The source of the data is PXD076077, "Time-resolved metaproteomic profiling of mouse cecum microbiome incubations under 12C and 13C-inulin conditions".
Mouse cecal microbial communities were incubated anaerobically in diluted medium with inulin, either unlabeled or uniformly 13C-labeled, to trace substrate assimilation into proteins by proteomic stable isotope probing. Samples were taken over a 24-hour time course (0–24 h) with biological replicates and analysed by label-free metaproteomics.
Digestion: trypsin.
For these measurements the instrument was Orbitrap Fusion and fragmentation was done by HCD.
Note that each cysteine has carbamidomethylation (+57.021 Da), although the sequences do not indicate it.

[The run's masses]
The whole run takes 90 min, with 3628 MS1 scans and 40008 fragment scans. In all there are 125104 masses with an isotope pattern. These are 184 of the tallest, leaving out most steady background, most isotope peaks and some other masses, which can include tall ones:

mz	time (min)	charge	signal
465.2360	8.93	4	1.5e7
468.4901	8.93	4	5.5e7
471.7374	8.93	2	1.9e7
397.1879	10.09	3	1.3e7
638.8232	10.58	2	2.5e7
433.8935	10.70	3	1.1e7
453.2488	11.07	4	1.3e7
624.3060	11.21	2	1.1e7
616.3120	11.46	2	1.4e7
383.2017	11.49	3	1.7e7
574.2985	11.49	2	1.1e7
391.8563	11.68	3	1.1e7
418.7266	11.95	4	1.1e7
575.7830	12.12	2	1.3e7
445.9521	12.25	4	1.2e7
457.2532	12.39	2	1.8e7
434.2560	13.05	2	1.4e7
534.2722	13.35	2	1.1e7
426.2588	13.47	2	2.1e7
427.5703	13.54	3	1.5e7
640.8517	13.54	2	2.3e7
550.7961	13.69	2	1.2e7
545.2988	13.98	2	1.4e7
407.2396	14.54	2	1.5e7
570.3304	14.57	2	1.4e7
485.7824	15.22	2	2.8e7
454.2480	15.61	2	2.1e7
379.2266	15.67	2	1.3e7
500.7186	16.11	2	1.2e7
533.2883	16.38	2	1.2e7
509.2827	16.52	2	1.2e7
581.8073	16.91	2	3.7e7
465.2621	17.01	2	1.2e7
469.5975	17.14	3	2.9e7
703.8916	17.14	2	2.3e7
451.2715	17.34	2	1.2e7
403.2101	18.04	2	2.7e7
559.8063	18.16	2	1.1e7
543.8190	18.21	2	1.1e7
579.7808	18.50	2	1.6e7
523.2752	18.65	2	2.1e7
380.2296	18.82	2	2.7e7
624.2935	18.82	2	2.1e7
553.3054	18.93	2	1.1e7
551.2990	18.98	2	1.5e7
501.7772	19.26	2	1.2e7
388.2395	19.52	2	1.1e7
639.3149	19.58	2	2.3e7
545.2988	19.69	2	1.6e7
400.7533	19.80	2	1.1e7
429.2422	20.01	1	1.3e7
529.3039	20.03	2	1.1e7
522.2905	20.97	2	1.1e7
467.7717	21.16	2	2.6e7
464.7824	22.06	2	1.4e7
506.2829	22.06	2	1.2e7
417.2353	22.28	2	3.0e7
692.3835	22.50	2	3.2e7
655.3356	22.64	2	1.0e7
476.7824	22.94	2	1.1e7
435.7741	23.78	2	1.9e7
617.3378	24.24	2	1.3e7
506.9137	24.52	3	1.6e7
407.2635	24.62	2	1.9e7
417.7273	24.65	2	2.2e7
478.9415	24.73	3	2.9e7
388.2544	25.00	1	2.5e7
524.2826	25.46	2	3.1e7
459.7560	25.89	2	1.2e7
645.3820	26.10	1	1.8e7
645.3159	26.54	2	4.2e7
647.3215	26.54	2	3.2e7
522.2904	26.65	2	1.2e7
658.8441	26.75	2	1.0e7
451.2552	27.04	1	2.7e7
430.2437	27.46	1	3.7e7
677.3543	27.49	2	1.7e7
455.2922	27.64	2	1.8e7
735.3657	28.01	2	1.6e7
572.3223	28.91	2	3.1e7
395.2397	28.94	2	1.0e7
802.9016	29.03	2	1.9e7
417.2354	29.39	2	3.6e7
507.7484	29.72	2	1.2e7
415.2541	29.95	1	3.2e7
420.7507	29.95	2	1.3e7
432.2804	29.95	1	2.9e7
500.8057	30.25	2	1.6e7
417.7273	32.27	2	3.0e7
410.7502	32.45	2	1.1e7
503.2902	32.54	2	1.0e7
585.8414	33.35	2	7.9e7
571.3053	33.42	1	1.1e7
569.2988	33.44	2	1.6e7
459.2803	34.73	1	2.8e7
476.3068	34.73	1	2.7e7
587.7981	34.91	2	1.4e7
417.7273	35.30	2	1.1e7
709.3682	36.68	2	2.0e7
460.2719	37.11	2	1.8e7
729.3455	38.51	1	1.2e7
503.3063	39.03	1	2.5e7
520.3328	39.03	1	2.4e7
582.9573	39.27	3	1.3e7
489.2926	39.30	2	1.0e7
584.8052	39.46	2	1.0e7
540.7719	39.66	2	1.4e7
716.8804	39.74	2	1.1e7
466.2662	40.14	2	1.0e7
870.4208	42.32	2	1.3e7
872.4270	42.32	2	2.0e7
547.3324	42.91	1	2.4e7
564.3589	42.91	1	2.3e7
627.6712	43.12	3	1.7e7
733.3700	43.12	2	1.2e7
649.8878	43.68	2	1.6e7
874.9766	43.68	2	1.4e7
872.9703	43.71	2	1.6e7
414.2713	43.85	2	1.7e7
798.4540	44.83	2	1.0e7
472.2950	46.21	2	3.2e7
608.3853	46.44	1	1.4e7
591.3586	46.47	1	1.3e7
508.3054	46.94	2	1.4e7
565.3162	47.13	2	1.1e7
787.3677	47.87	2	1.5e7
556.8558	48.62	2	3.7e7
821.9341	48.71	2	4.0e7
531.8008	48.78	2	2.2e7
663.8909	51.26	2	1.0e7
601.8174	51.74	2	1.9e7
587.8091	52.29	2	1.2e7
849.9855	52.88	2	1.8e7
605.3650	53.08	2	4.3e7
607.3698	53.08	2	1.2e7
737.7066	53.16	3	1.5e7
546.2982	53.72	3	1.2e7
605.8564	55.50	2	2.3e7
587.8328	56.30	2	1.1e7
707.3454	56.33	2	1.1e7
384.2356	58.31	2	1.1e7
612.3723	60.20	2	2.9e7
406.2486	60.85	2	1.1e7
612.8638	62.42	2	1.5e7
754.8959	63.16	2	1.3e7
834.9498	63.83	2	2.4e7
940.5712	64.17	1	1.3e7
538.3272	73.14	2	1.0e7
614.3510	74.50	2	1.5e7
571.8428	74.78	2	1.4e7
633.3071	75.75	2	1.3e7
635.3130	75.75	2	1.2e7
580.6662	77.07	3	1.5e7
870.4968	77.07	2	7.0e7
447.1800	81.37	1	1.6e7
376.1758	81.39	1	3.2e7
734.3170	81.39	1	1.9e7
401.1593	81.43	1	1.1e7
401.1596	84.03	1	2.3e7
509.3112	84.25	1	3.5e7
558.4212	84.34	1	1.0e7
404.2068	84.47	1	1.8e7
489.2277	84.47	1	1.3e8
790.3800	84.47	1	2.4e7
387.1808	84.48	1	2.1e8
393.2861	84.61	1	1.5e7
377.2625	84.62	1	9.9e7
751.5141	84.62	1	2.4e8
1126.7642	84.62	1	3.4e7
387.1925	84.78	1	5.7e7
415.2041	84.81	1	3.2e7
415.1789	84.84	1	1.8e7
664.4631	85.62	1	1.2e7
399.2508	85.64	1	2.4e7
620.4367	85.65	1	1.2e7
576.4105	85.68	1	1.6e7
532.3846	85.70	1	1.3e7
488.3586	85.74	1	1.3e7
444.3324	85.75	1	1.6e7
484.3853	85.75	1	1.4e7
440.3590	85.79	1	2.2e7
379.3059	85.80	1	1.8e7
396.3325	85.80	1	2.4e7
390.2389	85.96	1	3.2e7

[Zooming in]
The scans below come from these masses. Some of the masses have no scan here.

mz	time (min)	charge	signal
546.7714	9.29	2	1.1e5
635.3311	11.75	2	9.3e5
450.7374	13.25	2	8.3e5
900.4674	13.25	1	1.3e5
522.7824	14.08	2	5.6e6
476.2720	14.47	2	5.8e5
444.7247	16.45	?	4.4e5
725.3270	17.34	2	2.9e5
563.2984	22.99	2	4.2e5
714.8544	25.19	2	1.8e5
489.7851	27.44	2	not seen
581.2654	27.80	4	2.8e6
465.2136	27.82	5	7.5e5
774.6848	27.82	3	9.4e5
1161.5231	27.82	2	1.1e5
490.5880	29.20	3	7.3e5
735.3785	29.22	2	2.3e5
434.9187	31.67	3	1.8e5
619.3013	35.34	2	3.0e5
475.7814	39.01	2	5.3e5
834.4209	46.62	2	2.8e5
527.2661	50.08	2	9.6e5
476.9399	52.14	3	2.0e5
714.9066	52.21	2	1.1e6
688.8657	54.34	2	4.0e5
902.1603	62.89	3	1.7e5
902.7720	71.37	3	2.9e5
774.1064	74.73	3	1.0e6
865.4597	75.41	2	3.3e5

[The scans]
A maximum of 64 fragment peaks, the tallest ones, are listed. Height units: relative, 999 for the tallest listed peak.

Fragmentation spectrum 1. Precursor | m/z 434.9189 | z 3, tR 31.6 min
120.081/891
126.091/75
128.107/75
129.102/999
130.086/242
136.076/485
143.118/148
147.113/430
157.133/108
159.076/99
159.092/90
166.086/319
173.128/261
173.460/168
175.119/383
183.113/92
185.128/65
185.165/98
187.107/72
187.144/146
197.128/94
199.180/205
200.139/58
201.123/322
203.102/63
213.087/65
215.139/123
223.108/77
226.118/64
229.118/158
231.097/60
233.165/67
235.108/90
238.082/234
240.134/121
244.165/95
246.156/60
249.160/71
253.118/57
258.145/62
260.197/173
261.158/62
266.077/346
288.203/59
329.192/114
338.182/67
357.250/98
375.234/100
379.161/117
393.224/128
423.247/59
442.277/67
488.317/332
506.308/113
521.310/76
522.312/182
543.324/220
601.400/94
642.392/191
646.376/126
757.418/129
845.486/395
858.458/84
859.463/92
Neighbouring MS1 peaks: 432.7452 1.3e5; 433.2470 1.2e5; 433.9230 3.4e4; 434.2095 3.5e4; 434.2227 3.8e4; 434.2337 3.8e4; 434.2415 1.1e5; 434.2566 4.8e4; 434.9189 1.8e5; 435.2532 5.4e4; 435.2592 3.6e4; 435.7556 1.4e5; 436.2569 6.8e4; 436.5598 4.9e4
Call: VTEKPEILFAR
ID confidence: very high, 99%
Competing matches: none in contention
Peak assignments: 175.119 is y1, 246.156 is y2, 393.224 is y3, 506.308 is y4, 845.486 is y7, 423.247 is y7^2+, 201.123 is b2, 183.113 is b2-H2O, 173.128 is a2, 120.081 is Imm-F

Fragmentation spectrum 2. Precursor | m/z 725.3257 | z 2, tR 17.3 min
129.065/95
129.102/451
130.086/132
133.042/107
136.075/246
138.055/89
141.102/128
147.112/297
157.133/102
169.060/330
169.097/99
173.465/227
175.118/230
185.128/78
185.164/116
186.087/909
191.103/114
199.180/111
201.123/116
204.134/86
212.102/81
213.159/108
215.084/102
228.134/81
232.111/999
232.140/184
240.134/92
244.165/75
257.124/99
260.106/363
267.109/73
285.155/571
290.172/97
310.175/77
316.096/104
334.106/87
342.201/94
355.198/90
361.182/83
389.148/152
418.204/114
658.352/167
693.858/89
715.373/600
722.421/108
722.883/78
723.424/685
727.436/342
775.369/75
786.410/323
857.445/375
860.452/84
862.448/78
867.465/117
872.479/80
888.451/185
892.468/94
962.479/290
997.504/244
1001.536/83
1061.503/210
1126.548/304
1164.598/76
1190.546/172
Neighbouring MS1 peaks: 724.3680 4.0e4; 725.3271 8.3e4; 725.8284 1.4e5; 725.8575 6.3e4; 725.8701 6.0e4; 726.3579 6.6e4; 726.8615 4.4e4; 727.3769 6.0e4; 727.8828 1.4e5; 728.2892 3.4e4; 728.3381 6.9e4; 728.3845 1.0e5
Call: CVEGM[+15.9949]AAGPSLEGR
ID confidence: very high, 99%
Competing matches: none in contention
Peak assignments: 175.118 is y1, 232.140 is y2, 361.182 is y3, 658.352 is y6, 715.373 is y7, 786.410 is y8, 857.445 is y9, 1061.503 is y11, 1190.546 is y12, 260.106 is b2, 389.148 is b3, 997.504 is y11-CH4SO, 1126.548 is y12-CH4SO, 133.042 is a1, 232.111 is a2, 316.096 is EGM[+15.9949]-H2O internal, 334.106 is EGM[+15.9949] internal, 355.198 is GPSL internal
Looks chimeric with: GQVYILNKDEGGR/2 at m/z 724.88, with 186.087 is b2, 285.155 is b3, 418.204 is y4, 775.369 is y7, 888.451 is y8, 1001.536 is y9, 1164.598 is y10

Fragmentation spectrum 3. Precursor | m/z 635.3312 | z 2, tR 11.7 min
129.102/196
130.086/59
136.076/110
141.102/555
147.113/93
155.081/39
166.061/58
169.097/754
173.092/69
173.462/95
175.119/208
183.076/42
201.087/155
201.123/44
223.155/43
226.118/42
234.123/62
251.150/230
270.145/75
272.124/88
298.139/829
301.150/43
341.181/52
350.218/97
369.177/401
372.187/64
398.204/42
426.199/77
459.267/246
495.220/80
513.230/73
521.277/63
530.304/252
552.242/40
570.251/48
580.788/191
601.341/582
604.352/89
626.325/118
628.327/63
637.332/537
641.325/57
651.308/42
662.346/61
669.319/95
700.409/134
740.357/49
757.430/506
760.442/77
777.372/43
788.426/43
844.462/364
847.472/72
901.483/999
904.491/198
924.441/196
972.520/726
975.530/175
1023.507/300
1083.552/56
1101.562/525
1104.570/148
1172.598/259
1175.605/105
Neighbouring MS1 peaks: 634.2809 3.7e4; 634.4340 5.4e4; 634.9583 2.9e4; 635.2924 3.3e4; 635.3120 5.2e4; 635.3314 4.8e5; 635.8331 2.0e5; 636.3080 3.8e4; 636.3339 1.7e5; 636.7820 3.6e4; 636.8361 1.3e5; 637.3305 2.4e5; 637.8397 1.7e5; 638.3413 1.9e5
Call: PAEAGSGVAAGGAVR
ID confidence: high, 90%
Competing matches: none in contention
Peak assignments: 175.119 is y1, 459.267 is y5, 530.304 is y6, 601.341 is y7, 700.409 is y8, 757.430 is y9, 844.462 is y10, 901.483 is y11, 972.520 is y12, 1101.562 is y13, 1172.598 is y14, 169.097 is b2, 298.139 is b3, 369.177 is b4, 426.199 is b5, 513.230 is b6, 570.251 is b7, 669.319 is b8, 740.357 is b9, 1083.552 is y13-H2O, 495.220 is b6-H2O, 552.242 is b7-H2O, 651.308 is b8-H2O, 141.102 is a2, 270.145 is a3, 341.181 is a4, 398.204 is a5, 641.325 is a8, 626.325 is precursor-H2O^2+, 173.092 is AE-CO internal, 183.076 is AE-H2O internal, 201.087 is AE internal, 272.124 is AEA internal, 301.150 is GSGV internal

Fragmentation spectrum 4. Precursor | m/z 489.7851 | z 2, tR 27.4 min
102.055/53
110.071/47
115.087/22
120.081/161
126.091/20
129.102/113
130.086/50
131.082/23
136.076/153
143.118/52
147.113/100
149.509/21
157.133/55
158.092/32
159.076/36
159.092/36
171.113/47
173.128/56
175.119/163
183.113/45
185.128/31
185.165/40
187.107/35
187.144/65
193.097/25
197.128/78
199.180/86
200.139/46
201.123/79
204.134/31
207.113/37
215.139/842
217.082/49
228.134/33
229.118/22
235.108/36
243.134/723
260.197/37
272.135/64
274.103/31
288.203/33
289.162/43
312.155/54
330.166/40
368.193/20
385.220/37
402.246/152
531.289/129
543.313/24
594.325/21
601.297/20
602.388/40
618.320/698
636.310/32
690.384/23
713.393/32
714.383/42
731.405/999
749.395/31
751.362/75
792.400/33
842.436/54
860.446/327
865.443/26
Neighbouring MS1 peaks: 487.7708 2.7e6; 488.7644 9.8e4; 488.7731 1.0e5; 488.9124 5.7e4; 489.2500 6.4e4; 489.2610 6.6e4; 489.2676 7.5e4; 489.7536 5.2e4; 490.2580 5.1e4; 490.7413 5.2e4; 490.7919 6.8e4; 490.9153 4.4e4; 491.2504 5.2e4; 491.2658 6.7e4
Call: no peptide assigned

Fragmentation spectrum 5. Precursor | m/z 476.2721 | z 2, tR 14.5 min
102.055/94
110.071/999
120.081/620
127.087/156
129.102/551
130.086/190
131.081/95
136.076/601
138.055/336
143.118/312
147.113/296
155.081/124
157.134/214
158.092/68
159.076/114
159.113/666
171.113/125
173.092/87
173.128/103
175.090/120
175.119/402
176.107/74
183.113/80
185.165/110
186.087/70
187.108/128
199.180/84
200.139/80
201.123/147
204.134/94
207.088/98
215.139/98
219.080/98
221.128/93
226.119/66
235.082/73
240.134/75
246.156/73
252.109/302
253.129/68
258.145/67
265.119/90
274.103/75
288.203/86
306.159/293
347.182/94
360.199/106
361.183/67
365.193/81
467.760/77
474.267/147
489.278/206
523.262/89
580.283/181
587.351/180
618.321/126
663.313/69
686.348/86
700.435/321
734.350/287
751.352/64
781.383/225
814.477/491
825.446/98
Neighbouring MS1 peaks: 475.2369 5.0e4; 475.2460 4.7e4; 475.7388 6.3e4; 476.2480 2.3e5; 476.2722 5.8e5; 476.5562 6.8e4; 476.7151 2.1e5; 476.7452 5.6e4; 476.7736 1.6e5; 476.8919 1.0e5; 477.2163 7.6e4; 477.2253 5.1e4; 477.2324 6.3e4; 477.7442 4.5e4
Call: HNLLIGER
ID confidence: very high, 99%
Competing matches: none in contention
Peak assignments: 175.119 is y1, 361.183 is y3, 474.267 is y4, 587.351 is y5, 700.435 is y6, 814.477 is y7, 252.109 is b2, 365.193 is b3, 158.092 is y1-NH3, 235.082 is b2-NH3, 347.182 is b3-H2O, 467.760 is precursor-NH3^2+, 102.055 is Imm-E, 110.071 is Imm-H

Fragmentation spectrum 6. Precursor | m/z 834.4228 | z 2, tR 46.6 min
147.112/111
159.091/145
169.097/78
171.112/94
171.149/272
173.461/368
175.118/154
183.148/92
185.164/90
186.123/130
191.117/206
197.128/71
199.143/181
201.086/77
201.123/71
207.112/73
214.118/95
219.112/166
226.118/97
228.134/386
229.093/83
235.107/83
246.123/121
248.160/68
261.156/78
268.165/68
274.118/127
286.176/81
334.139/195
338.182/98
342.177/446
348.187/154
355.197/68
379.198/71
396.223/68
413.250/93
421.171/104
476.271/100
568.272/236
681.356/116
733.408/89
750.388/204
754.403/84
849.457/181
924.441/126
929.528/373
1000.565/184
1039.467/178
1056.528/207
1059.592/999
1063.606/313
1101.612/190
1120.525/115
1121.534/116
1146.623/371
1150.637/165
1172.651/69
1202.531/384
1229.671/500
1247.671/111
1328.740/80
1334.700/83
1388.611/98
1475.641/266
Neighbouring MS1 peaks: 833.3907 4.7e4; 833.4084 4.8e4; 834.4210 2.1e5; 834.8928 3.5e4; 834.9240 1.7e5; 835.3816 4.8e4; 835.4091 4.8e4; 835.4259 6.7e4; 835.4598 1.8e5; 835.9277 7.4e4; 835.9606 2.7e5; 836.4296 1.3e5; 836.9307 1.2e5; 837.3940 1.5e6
Call: FADSTSPIVNNALYR
ID confidence: very high, 99%
Competing matches: none in contention
Peak assignments: 175.118 is y1, 338.182 is y2, 750.388 is y6, 849.457 is y7, 1059.592 is y9, 1146.623 is y10, 1247.671 is y11, 1334.700 is y12, 219.112 is b2, 334.139 is b3, 421.171 is b4, 1229.671 is y11-H2O, 191.117 is a2

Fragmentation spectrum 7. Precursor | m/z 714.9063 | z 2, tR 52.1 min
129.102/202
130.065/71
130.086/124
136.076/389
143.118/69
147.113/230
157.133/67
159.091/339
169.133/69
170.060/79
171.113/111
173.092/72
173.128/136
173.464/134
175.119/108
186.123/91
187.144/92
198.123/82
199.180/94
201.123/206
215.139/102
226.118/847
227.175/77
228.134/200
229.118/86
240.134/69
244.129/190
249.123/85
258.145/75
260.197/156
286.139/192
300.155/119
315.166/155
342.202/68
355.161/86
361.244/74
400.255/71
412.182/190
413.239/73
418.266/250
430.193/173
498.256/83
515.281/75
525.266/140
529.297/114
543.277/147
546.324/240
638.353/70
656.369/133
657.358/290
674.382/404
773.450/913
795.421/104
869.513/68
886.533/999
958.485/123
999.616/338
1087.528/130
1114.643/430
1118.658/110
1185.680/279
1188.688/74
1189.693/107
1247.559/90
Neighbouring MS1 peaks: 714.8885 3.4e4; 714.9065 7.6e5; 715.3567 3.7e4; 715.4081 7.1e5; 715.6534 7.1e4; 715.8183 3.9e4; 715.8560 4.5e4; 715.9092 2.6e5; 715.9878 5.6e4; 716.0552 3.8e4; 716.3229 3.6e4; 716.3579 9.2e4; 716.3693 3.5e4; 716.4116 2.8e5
Call: GSVADILVQQGTLK
ID confidence: very high, 99%
Competing matches: none in contention
Peak assignments: 147.113 is y1, 260.197 is y2, 361.244 is y3, 418.266 is y4, 546.324 is y5, 674.382 is y6, 773.450 is y7, 886.533 is y8, 999.616 is y9, 1114.643 is y10, 1185.680 is y11, 244.129 is b3, 315.166 is b4, 430.193 is b5, 543.277 is b6, 129.102 is y1-H2O, 130.086 is y1-NH3, 400.255 is y4-H2O, 529.297 is y5-NH3, 657.358 is y6-NH3, 869.513 is y8-NH3, 226.118 is b3-H2O, 412.182 is b5-H2O, 525.266 is b6-H2O, 638.353 is b7-H2O, 515.281 is a6, 143.118 is VA-CO internal, 171.113 is VA internal, 187.144 is TL-CO internal, 199.180 is IL-CO internal, 201.123 is DI-CO internal, 215.139 is TL internal, 227.175 is IL internal, 228.134 is VQ internal, 229.118 is DI internal, 240.134 is SVA-H2O internal, 258.145 is SVA internal, 286.139 is VAD internal, 300.155 is ADI internal, 342.202 is DIL internal, 413.239 is ADIL internal

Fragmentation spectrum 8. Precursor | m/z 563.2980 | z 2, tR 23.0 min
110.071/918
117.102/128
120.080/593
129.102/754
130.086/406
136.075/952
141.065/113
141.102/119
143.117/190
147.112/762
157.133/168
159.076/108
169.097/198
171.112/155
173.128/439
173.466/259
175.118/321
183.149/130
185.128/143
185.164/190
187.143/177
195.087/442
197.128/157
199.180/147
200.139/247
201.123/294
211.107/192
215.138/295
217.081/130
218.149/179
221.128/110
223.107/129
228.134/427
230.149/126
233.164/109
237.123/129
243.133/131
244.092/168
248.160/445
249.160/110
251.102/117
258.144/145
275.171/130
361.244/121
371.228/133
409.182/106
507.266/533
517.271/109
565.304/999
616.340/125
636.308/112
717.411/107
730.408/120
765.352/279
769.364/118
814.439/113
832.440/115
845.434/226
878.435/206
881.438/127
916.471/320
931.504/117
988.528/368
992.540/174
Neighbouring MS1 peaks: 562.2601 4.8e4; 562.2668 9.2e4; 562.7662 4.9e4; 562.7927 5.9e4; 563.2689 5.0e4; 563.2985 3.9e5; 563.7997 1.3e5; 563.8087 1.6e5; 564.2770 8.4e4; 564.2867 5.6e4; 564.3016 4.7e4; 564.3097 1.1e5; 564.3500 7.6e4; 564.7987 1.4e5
Call: HGVDLNELTK
ID confidence: very high, 99%
Competing matches: none in contention
Peak assignments: 147.112 is y1, 248.160 is y2, 361.244 is y3, 717.411 is y6, 832.440 is y7, 931.504 is y8, 988.528 is y9, 195.087 is b2, 409.182 is b4, 636.308 is b6, 765.352 is b7, 878.435 is b8, 129.102 is y1-H2O, 130.086 is y1-NH3, 230.149 is y2-H2O, 110.071 is Imm-H

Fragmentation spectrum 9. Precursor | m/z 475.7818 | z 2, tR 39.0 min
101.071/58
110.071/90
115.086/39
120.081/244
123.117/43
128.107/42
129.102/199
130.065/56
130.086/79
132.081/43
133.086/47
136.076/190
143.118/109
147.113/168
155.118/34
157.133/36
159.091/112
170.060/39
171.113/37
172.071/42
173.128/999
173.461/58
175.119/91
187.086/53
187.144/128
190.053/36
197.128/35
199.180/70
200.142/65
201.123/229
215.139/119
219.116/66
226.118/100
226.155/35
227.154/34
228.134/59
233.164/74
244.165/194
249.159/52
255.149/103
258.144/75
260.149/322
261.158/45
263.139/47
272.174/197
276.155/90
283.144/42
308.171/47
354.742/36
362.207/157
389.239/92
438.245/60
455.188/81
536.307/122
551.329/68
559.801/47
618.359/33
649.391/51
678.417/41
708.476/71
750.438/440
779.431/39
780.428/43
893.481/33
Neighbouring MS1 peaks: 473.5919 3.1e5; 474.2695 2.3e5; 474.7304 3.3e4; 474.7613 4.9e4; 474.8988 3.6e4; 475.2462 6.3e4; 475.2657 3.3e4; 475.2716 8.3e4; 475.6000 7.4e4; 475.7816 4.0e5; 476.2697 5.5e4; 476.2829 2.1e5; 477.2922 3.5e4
Call: LSTLFLEK
ID confidence: high, 95%
Competing matches: none in contention
Peak assignments: 147.113 is y1, 276.155 is y2, 389.239 is y3, 536.307 is y4, 649.391 is y5, 750.438 is y6, 201.123 is b2, 129.102 is y1-H2O, 130.086 is y1-NH3, 258.144 is y2-H2O, 173.128 is a2, 187.144 is TL-CO internal, 197.128 is TL-H2O internal, 215.139 is TL internal, 233.164 is LF-CO internal, 261.158 is LF internal, 362.207 is TLF internal, 120.081 is Imm-F

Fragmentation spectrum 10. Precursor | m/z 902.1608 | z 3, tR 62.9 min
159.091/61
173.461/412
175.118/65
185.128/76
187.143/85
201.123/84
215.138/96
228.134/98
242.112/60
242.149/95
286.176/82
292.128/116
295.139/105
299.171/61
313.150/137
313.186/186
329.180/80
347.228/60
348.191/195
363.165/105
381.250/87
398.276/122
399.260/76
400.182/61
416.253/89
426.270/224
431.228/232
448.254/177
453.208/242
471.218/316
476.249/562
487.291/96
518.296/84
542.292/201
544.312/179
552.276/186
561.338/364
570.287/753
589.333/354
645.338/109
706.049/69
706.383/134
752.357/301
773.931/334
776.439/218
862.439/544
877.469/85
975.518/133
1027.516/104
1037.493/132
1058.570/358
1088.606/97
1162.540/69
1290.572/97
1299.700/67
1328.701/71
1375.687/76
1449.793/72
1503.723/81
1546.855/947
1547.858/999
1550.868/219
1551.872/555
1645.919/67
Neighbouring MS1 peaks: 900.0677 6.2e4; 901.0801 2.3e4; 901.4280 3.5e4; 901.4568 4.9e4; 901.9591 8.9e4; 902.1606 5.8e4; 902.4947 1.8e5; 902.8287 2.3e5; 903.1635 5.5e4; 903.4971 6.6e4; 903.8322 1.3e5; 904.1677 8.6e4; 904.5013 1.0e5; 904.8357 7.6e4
Call: ALYAGLPGSASAVPPIVLGHENSGVVTK
ID confidence: high, 90%
Competing matches: none in contention
Peak assignments: 347.228 is y3, 1027.516 is y10, 1449.793 is y14, 1546.855 is y15, 773.931 is y15^2+, 1645.919 is y16, 1058.570 is y22^2+, 185.128 is b2, 348.191 is b3, 476.249 is b5, 589.333 is b6, 215.138 is y4-NH3^2+, 448.254 is a5, 561.338 is a6, 242.112 is PGS internal, 242.149 is AGL internal, 292.128 is YAG internal, 313.150 is PGSA internal, 329.180 is ASAV internal, 400.182 is PGSAS internal, 471.218 is PGSASA internal, 1547.858 is y15 iso1

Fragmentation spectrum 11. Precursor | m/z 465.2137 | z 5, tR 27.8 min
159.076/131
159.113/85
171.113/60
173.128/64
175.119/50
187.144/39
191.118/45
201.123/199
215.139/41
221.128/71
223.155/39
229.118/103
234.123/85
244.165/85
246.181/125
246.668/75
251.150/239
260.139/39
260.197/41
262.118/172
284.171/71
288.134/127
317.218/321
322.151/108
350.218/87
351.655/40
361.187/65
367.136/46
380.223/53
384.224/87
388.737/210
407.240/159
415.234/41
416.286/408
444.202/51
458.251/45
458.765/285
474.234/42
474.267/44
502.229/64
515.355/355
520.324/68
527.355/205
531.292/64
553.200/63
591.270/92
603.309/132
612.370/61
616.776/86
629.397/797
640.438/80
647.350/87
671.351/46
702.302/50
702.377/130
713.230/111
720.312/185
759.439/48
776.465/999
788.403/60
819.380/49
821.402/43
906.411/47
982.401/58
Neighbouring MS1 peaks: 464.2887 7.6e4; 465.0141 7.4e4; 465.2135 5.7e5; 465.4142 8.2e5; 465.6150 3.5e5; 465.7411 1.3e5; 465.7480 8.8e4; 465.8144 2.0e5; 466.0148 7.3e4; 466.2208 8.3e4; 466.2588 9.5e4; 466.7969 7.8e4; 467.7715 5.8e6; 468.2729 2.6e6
Call: LHVGICGEHGGDPSSVEFCHK
ID confidence: very high, 99%
Competing matches: none in contention
Peak assignments: 284.171 is y2, 444.202 is y3, 591.270 is y4, 720.312 is y5, 819.380 is y6, 906.411 is y7, 251.150 is b2, 350.218 is b3, 407.240 is b4, 520.324 is b5, 616.776 is b12^2+, 702.302 is y5-H2O, 351.655 is y5-H2O^2+, 223.155 is a2

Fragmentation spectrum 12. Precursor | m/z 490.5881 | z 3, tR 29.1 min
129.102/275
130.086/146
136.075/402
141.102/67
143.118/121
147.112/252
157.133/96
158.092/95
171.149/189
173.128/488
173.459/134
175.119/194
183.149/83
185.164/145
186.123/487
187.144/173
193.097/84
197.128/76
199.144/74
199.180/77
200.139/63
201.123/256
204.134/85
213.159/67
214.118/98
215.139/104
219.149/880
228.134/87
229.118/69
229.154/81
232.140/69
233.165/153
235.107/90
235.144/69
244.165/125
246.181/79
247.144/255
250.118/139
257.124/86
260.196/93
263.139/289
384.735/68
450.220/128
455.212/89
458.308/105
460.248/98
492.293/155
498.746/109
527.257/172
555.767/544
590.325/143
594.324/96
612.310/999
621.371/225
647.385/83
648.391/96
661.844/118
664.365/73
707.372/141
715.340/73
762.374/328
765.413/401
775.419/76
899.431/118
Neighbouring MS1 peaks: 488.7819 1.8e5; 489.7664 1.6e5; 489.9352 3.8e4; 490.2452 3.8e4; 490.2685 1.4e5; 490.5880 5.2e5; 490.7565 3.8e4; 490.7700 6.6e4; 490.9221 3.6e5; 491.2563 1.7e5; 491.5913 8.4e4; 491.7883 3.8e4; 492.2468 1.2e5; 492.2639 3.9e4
Call: FVIGGPHGDSGLTGR
ID confidence: very high, 99%
Competing matches: none in contention
Peak assignments: 175.119 is y1, 232.140 is y2, 590.325 is y6, 762.374 is y8, 899.431 is y9, 450.220 is y9^2+, 498.746 is y10^2+, 527.257 is y11^2+, 555.767 is y12^2+, 612.310 is y13^2+, 661.844 is y14^2+, 247.144 is b2, 158.092 is y1-NH3, 219.149 is a2, 185.164 is VI-CO internal, 187.144 is LT-CO internal, 197.128 is LT-H2O internal, 213.159 is VI internal, 215.139 is LT internal, 228.134 is IGG internal

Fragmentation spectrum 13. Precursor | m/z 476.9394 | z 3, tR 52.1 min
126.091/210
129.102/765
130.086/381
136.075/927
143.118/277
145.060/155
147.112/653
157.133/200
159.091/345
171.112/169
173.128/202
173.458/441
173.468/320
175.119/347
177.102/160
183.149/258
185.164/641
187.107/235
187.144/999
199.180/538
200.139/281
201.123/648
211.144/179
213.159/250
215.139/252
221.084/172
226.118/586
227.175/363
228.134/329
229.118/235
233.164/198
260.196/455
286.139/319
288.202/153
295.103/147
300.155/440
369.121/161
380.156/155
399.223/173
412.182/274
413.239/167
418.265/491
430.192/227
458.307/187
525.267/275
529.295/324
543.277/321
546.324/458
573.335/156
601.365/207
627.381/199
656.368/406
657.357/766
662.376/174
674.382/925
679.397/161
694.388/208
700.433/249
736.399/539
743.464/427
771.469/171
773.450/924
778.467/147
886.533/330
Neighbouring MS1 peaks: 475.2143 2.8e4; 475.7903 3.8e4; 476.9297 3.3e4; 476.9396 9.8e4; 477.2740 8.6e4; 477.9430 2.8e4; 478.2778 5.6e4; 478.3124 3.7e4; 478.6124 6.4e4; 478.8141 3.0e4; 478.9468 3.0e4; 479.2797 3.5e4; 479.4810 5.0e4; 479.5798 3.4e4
The same neutral mass as scan 7, in a different charge state and at about the same time. Recurring here: that scan's b6, y1, y2, y4, y5, y6, y7 and y8.
Call: GSVADILVQQGTLK
ID confidence: very high, 99%
Competing matches: none in contention
Peak assignments: 147.112 is y1, 260.196 is y2, 418.265 is y4, 546.324 is y5, 674.382 is y6, 773.450 is y7, 886.533 is y8, 145.060 is b2, 430.192 is b5, 543.277 is b6, 129.102 is y1-H2O, 130.086 is y1-NH3, 201.123 is y4-NH3^2+, 529.295 is y5-NH3, 657.357 is y6-NH3, 226.118 is b3-H2O, 412.182 is b5-H2O, 525.267 is b6-H2O, 286.139 is VAD internal, 300.155 is ADI internal, 399.223 is VADI internal, 413.239 is ADIL internal

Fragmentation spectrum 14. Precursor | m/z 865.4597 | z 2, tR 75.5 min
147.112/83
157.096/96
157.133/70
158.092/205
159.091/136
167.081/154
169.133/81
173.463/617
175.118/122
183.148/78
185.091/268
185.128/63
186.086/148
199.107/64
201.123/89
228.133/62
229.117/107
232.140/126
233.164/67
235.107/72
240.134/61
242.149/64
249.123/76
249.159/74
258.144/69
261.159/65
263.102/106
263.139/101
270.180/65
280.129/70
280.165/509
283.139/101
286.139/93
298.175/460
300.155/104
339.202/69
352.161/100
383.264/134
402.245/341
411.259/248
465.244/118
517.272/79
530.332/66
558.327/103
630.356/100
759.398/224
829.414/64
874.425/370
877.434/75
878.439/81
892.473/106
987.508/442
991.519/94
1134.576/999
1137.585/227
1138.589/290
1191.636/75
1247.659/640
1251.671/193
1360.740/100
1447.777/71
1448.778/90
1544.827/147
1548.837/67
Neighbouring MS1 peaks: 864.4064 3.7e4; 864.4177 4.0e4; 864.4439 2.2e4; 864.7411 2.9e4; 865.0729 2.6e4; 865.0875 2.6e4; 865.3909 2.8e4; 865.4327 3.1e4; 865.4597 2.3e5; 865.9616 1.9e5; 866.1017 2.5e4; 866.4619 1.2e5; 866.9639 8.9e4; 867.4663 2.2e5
Call: NAPSIIFIDEIDAVGR
ID confidence: very high, 99%
Competing matches: none in contention
Peak assignments: 175.118 is y1, 232.140 is y2, 402.245 is y4, 517.272 is y5, 630.356 is y6, 759.398 is y7, 874.425 is y8, 987.508 is y9, 1134.576 is y10, 1247.659 is y11, 1360.740 is y12, 1447.777 is y13, 1544.827 is y14, 186.086 is b2, 283.139 is b3, 352.161 is b4-H2O, 465.244 is b5-H2O, 158.092 is a2, 157.096 is VG internal, 167.081 is PS-H2O internal, 185.091 is PS internal, 201.123 is SI internal, 228.133 is AVG internal, 229.117 is ID internal, 233.164 is IF-CO internal, 261.159 is IF internal, 280.165 is PSI-H2O internal, 286.139 is DAV internal, 298.175 is PSI internal, 300.155 is IDA internal, 411.259 is PSII internal, 558.327 is PSIIF internal, 1448.778 is y13 iso1

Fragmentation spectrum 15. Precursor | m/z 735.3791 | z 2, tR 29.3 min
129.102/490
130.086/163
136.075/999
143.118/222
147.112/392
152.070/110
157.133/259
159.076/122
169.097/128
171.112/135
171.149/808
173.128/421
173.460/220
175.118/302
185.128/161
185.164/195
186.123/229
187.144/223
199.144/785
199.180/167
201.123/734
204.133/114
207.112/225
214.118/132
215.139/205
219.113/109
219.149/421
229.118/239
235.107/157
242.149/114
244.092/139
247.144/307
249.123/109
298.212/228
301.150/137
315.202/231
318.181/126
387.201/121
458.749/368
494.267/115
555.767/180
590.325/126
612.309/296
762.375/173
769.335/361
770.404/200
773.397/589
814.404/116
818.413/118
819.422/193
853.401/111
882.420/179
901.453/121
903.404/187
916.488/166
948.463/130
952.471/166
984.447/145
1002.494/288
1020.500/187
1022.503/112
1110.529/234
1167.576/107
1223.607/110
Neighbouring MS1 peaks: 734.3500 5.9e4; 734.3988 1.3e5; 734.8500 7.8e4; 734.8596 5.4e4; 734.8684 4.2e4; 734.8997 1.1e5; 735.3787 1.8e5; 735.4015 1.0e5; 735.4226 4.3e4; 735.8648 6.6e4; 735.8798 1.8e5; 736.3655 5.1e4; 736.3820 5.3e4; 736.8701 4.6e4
Same neutral mass as scan 12, at another charge and at about the same time. Recurring here: that scan's b2, y1, y6, y8, y12^2+ and y13^2+.
Call: FVIGGPHGDSGLTGR
ID confidence: high, 90%
Competing matches: none in contention
Peak assignments: 175.118 is y1, 590.325 is y6, 762.375 is y8, 1110.529 is y12, 555.767 is y12^2+, 1223.607 is y13, 612.309 is y13^2+, 247.144 is b2, 219.149 is a2

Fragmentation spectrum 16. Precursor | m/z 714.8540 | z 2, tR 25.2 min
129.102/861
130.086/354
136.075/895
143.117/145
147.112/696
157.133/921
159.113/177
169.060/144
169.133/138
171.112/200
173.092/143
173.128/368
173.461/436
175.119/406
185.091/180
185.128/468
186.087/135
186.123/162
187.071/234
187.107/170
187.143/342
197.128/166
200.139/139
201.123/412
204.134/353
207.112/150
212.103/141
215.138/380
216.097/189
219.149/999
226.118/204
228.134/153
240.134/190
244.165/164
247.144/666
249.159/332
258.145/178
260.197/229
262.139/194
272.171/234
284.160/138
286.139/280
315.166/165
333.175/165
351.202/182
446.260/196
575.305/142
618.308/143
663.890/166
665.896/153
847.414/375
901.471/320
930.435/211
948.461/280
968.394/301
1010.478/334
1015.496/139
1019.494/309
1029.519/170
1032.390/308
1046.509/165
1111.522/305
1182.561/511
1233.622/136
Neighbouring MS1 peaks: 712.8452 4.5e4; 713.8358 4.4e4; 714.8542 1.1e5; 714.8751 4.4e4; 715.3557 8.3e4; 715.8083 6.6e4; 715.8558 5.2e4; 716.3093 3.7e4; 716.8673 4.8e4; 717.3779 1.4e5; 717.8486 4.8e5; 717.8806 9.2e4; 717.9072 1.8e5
Call: VFATYTQEQVDK
ID confidence: very high, 99%
Competing matches: none in contention
Peak assignments: 147.112 is y1, 262.139 is y2, 618.308 is y5, 847.414 is y7, 1010.478 is y8, 1111.522 is y9, 1182.561 is y10, 247.144 is b2, 129.102 is y1-H2O, 130.086 is y1-NH3, 219.149 is a2, 136.075 is Imm-Y

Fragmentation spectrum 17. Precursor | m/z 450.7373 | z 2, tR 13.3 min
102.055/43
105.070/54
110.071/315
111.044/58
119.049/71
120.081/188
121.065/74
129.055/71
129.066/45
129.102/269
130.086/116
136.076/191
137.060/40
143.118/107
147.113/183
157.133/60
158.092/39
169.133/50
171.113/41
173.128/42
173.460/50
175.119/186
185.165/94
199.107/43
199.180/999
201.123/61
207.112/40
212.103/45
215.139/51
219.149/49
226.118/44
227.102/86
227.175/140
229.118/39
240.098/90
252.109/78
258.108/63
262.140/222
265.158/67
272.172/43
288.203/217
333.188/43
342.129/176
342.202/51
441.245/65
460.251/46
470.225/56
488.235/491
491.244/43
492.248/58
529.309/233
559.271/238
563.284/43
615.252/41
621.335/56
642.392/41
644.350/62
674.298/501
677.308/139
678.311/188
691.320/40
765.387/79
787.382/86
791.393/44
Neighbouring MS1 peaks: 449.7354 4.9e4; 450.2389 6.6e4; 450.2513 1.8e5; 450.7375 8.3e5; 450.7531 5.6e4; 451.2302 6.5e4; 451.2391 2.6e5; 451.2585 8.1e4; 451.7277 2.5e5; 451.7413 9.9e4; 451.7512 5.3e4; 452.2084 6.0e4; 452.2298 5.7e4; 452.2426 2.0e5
Call: LIDAPEDK
ID confidence: very high, 99%
Competing matches: none in contention
Peak assignments: 147.113 is y1, 262.140 is y2, 488.235 is y4, 559.271 is y5, 674.298 is y6, 787.382 is y7, 227.175 is b2, 342.202 is b3, 129.102 is y1-H2O, 130.086 is y1-NH3, 470.225 is y4-H2O, 199.180 is a2, 199.107 is PE-CO internal, 201.123 is ID-CO internal, 227.102 is PE internal, 229.118 is ID internal, 342.129 is PED internal, 102.055 is Imm-E

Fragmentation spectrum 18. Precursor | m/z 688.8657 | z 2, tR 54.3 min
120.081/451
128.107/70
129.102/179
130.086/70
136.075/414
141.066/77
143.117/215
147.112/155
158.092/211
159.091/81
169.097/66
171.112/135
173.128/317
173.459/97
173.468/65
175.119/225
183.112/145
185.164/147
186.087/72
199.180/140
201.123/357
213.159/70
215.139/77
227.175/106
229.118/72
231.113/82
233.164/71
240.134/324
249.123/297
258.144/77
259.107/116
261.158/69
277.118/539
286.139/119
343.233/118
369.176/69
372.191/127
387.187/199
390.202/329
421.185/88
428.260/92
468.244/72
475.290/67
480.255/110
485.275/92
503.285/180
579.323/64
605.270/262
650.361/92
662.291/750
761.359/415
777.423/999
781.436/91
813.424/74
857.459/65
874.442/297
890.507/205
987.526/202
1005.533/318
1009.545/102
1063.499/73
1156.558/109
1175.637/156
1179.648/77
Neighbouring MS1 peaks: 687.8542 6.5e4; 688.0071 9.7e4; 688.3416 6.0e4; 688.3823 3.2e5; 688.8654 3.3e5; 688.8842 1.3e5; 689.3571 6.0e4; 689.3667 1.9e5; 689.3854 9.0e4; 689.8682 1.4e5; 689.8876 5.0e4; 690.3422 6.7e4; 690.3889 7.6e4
Call: EFIILVGPSGCGK
ID confidence: very high, 99%
Competing matches: none in contention
Peak assignments: 147.112 is y1, 421.185 is y4, 605.270 is y6, 662.291 is y7, 761.359 is y8, 874.442 is y9, 987.526 is y10, 277.118 is b2, 390.202 is b3, 503.285 is b4, 129.102 is y1-H2O, 130.086 is y1-NH3, 259.107 is b2-H2O, 372.191 is b3-H2O, 485.275 is b4-H2O, 249.123 is a2, 475.290 is a4, 120.081 is Imm-F

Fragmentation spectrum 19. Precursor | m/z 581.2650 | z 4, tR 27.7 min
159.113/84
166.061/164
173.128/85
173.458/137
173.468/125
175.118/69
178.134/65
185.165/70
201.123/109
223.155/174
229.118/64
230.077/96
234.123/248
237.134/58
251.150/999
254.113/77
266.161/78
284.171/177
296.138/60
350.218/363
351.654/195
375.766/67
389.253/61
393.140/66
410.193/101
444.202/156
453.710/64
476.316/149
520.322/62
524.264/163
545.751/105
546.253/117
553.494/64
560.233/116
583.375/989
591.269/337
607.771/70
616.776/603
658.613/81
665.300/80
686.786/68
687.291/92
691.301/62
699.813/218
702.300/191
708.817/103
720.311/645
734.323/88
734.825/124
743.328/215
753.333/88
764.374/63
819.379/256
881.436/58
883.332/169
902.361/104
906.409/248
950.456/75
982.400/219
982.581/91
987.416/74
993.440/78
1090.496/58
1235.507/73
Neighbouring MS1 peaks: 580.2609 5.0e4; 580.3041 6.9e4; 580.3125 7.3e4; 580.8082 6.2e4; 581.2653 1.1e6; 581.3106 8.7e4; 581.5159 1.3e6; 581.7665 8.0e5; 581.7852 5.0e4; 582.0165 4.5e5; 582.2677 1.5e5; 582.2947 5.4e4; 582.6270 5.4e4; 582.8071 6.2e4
Same neutral mass as scan 11, at another charge and at about the same time. Shared peaks include that scan's b5, b12^2+, y2, y3, y4, y5, y6 and y7.
Call: LHVGICGEHGGDPSSVEFCHK
ID confidence: very high, 99%
Competing matches: none in contention
Peak assignments: 284.171 is y2, 444.202 is y3, 591.269 is y4, 296.138 is y4^2+, 720.311 is y5, 819.379 is y6, 410.193 is y6^2+, 906.409 is y7, 453.710 is y7^2+, 993.440 is y8, 1090.496 is y9, 545.751 is y9^2+, 691.301 is y19^3+, 251.150 is b2, 350.218 is b3, 520.322 is b5, 616.776 is b12^2+, 665.300 is b13^2+, 708.817 is b14^2+, 266.161 is y2-H2O, 702.300 is y5-H2O, 351.654 is y5-H2O^2+, 607.771 is b12-H2O^2+, 699.813 is b14-H2O^2+, 743.328 is b15-H2O^2+, 223.155 is a2, 201.123 is VE-CO internal, 229.118 is VE internal, 230.077 is GGD internal, 237.134 is HV internal, 546.253 is y9^2+ iso1

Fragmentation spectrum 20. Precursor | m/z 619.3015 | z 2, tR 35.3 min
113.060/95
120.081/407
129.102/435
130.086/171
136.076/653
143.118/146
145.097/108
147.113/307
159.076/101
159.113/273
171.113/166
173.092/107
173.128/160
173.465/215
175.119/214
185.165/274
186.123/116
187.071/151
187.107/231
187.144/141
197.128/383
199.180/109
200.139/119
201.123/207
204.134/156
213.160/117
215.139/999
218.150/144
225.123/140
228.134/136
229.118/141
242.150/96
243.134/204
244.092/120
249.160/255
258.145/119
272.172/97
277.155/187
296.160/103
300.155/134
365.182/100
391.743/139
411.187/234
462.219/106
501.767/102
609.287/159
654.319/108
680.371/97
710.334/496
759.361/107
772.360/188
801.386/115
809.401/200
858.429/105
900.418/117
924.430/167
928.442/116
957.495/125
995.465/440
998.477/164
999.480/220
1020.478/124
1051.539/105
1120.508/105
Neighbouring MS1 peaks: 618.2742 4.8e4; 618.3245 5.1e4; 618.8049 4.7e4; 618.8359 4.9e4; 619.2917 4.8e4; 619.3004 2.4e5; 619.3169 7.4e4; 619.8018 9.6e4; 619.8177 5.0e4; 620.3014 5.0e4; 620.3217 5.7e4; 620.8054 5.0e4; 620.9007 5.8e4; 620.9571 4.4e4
Call: EIADVTFDEAK
ID confidence: very high, 99%
Competing matches: none in contention
Peak assignments: 147.113 is y1, 218.150 is y2, 462.219 is y4, 609.287 is y5, 710.334 is y6, 809.401 is y7, 924.430 is y8, 995.465 is y9, 243.134 is b2, 129.102 is y1-H2O, 130.086 is y1-NH3, 200.139 is y2-H2O, 201.123 is y2-NH3, 225.123 is b2-H2O, 296.160 is b3-H2O, 411.187 is b4-H2O, 215.139 is a2, 300.155 is IAD internal, 120.081 is Imm-F

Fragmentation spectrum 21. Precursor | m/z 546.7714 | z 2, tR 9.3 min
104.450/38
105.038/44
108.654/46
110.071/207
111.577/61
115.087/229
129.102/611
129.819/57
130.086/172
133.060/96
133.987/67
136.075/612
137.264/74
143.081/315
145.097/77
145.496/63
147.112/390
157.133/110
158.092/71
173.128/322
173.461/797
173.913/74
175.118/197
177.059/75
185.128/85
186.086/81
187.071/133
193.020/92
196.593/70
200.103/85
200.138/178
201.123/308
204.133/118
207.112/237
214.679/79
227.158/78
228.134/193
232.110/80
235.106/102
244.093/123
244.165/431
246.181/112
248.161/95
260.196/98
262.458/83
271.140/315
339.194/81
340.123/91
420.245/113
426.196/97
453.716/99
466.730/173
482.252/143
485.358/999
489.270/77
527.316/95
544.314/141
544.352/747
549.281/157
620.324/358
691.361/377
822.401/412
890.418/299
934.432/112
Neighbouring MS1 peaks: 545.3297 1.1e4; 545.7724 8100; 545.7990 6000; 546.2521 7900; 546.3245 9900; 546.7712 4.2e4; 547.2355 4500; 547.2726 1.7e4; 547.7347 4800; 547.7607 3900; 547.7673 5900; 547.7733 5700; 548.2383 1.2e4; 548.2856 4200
Call: AAQMAAETATK
ID confidence: very high, 99%
Competing matches: none in contention
Peak assignments: 147.112 is y1, 248.161 is y2, 420.245 is y4, 620.324 is y6, 691.361 is y7, 822.401 is y8, 143.081 is b2, 271.140 is b3, 129.102 is y1-H2O, 130.086 is y1-NH3, 466.730 is y9-H2O^2+, 115.087 is a2

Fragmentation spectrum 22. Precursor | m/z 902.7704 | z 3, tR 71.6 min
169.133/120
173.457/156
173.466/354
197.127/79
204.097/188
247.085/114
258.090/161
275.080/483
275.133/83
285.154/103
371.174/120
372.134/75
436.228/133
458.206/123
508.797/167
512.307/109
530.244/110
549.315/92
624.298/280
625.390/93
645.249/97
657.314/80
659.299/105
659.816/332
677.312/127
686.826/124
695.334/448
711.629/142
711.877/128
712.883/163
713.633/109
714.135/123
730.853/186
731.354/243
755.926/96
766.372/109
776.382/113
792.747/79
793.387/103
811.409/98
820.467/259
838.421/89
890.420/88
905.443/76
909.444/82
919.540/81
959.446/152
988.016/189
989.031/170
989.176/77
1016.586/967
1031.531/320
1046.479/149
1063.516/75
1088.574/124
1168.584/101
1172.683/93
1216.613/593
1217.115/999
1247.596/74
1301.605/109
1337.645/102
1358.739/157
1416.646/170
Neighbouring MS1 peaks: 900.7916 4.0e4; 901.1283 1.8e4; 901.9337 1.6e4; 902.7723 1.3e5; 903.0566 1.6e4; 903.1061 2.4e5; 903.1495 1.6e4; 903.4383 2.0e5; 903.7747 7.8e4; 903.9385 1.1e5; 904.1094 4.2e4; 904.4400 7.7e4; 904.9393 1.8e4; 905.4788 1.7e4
Call: NCPCISPEFDKGEGVPVSAIIFGGR
ID confidence: high, 90%
Competing matches: none in contention
Peak assignments: 436.228 is y4, 549.315 is y5, 820.467 is y8, 919.540 is y9, 1016.586 is y10, 508.797 is y10^2+, 1172.683 is y12, 1358.739 is y14, 988.016 is y19^2+, 1031.531 is y20^2+, 1216.613 is y23^2+, 811.409 is y23^3+, 275.080 is b2, 372.134 is b3, 645.249 is b5, 247.085 is a2, 371.174 is PCI internal, 458.206 is PCIS internal, 1217.115 is y23^2+ iso1

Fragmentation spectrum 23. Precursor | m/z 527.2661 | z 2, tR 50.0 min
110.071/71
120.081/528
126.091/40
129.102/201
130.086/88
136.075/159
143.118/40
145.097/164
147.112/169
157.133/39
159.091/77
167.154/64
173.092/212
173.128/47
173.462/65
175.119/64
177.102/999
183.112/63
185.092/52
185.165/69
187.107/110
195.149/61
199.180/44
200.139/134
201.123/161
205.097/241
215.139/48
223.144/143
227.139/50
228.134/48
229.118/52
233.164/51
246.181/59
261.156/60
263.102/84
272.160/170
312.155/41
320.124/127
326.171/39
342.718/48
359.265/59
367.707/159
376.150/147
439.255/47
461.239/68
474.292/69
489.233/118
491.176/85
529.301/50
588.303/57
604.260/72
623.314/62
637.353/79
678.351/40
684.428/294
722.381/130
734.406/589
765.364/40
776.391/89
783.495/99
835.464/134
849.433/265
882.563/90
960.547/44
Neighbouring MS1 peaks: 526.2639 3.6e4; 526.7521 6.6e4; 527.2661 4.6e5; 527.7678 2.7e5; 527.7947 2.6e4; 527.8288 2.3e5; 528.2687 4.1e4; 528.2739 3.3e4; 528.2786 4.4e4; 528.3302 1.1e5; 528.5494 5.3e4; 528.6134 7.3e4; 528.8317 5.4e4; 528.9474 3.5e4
Call: GFDPYDIVK
ID confidence: very high, 99%
Competing matches: none in contention
Peak assignments: 147.112 is y1, 246.181 is y2, 359.265 is y3, 474.292 is y4, 637.353 is y5, 734.406 is y6, 367.707 is y6^2+, 849.433 is y7, 205.097 is b2, 320.124 is b3, 129.102 is y1-H2O, 130.086 is y1-NH3, 177.102 is a2, 201.123 is DI-CO internal, 229.118 is DI internal, 263.102 is FD internal, 376.150 is DPY internal, 489.233 is PYDI internal, 491.176 is DPYD internal, 588.303 is PYDIV internal, 120.081 is Imm-F, 136.075 is Imm-Y

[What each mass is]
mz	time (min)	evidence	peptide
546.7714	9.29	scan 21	AAQMAAETATK
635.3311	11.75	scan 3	PAEAGSGVAAGGAVR
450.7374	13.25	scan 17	LIDAPEDK
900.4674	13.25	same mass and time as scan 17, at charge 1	LIDAPEDK
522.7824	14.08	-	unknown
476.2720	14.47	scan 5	HNLLIGER
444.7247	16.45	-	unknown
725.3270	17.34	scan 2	CVEGM[+15.9949]AAGPSLEGR
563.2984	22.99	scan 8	HGVDLNELTK
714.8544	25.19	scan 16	VFATYTQEQVDK
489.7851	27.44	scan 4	unknown
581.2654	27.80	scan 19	LHVGICGEHGGDPSSVEFCHK
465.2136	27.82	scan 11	LHVGICGEHGGDPSSVEFCHK
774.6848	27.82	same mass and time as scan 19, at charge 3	LHVGICGEHGGDPSSVEFCHK
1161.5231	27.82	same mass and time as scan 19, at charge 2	LHVGICGEHGGDPSSVEFCHK
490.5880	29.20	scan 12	FVIGGPHGDSGLTGR
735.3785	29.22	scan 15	FVIGGPHGDSGLTGR
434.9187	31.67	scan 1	VTEKPEILFAR
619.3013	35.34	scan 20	EIADVTFDEAK
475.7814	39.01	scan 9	LSTLFLEK
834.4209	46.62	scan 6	FADSTSPIVNNALYR
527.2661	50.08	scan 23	GFDPYDIVK
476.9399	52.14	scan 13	GSVADILVQQGTLK
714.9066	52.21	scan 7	GSVADILVQQGTLK
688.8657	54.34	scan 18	EFIILVGPSGCGK
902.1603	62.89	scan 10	ALYAGLPGSASAVPPIVLGHENSGVVTK
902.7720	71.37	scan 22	NCPCISPEFDKGEGVPVSAIIFGGR
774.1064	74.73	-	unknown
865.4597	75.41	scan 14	NAPSIIFIDEIDAVGR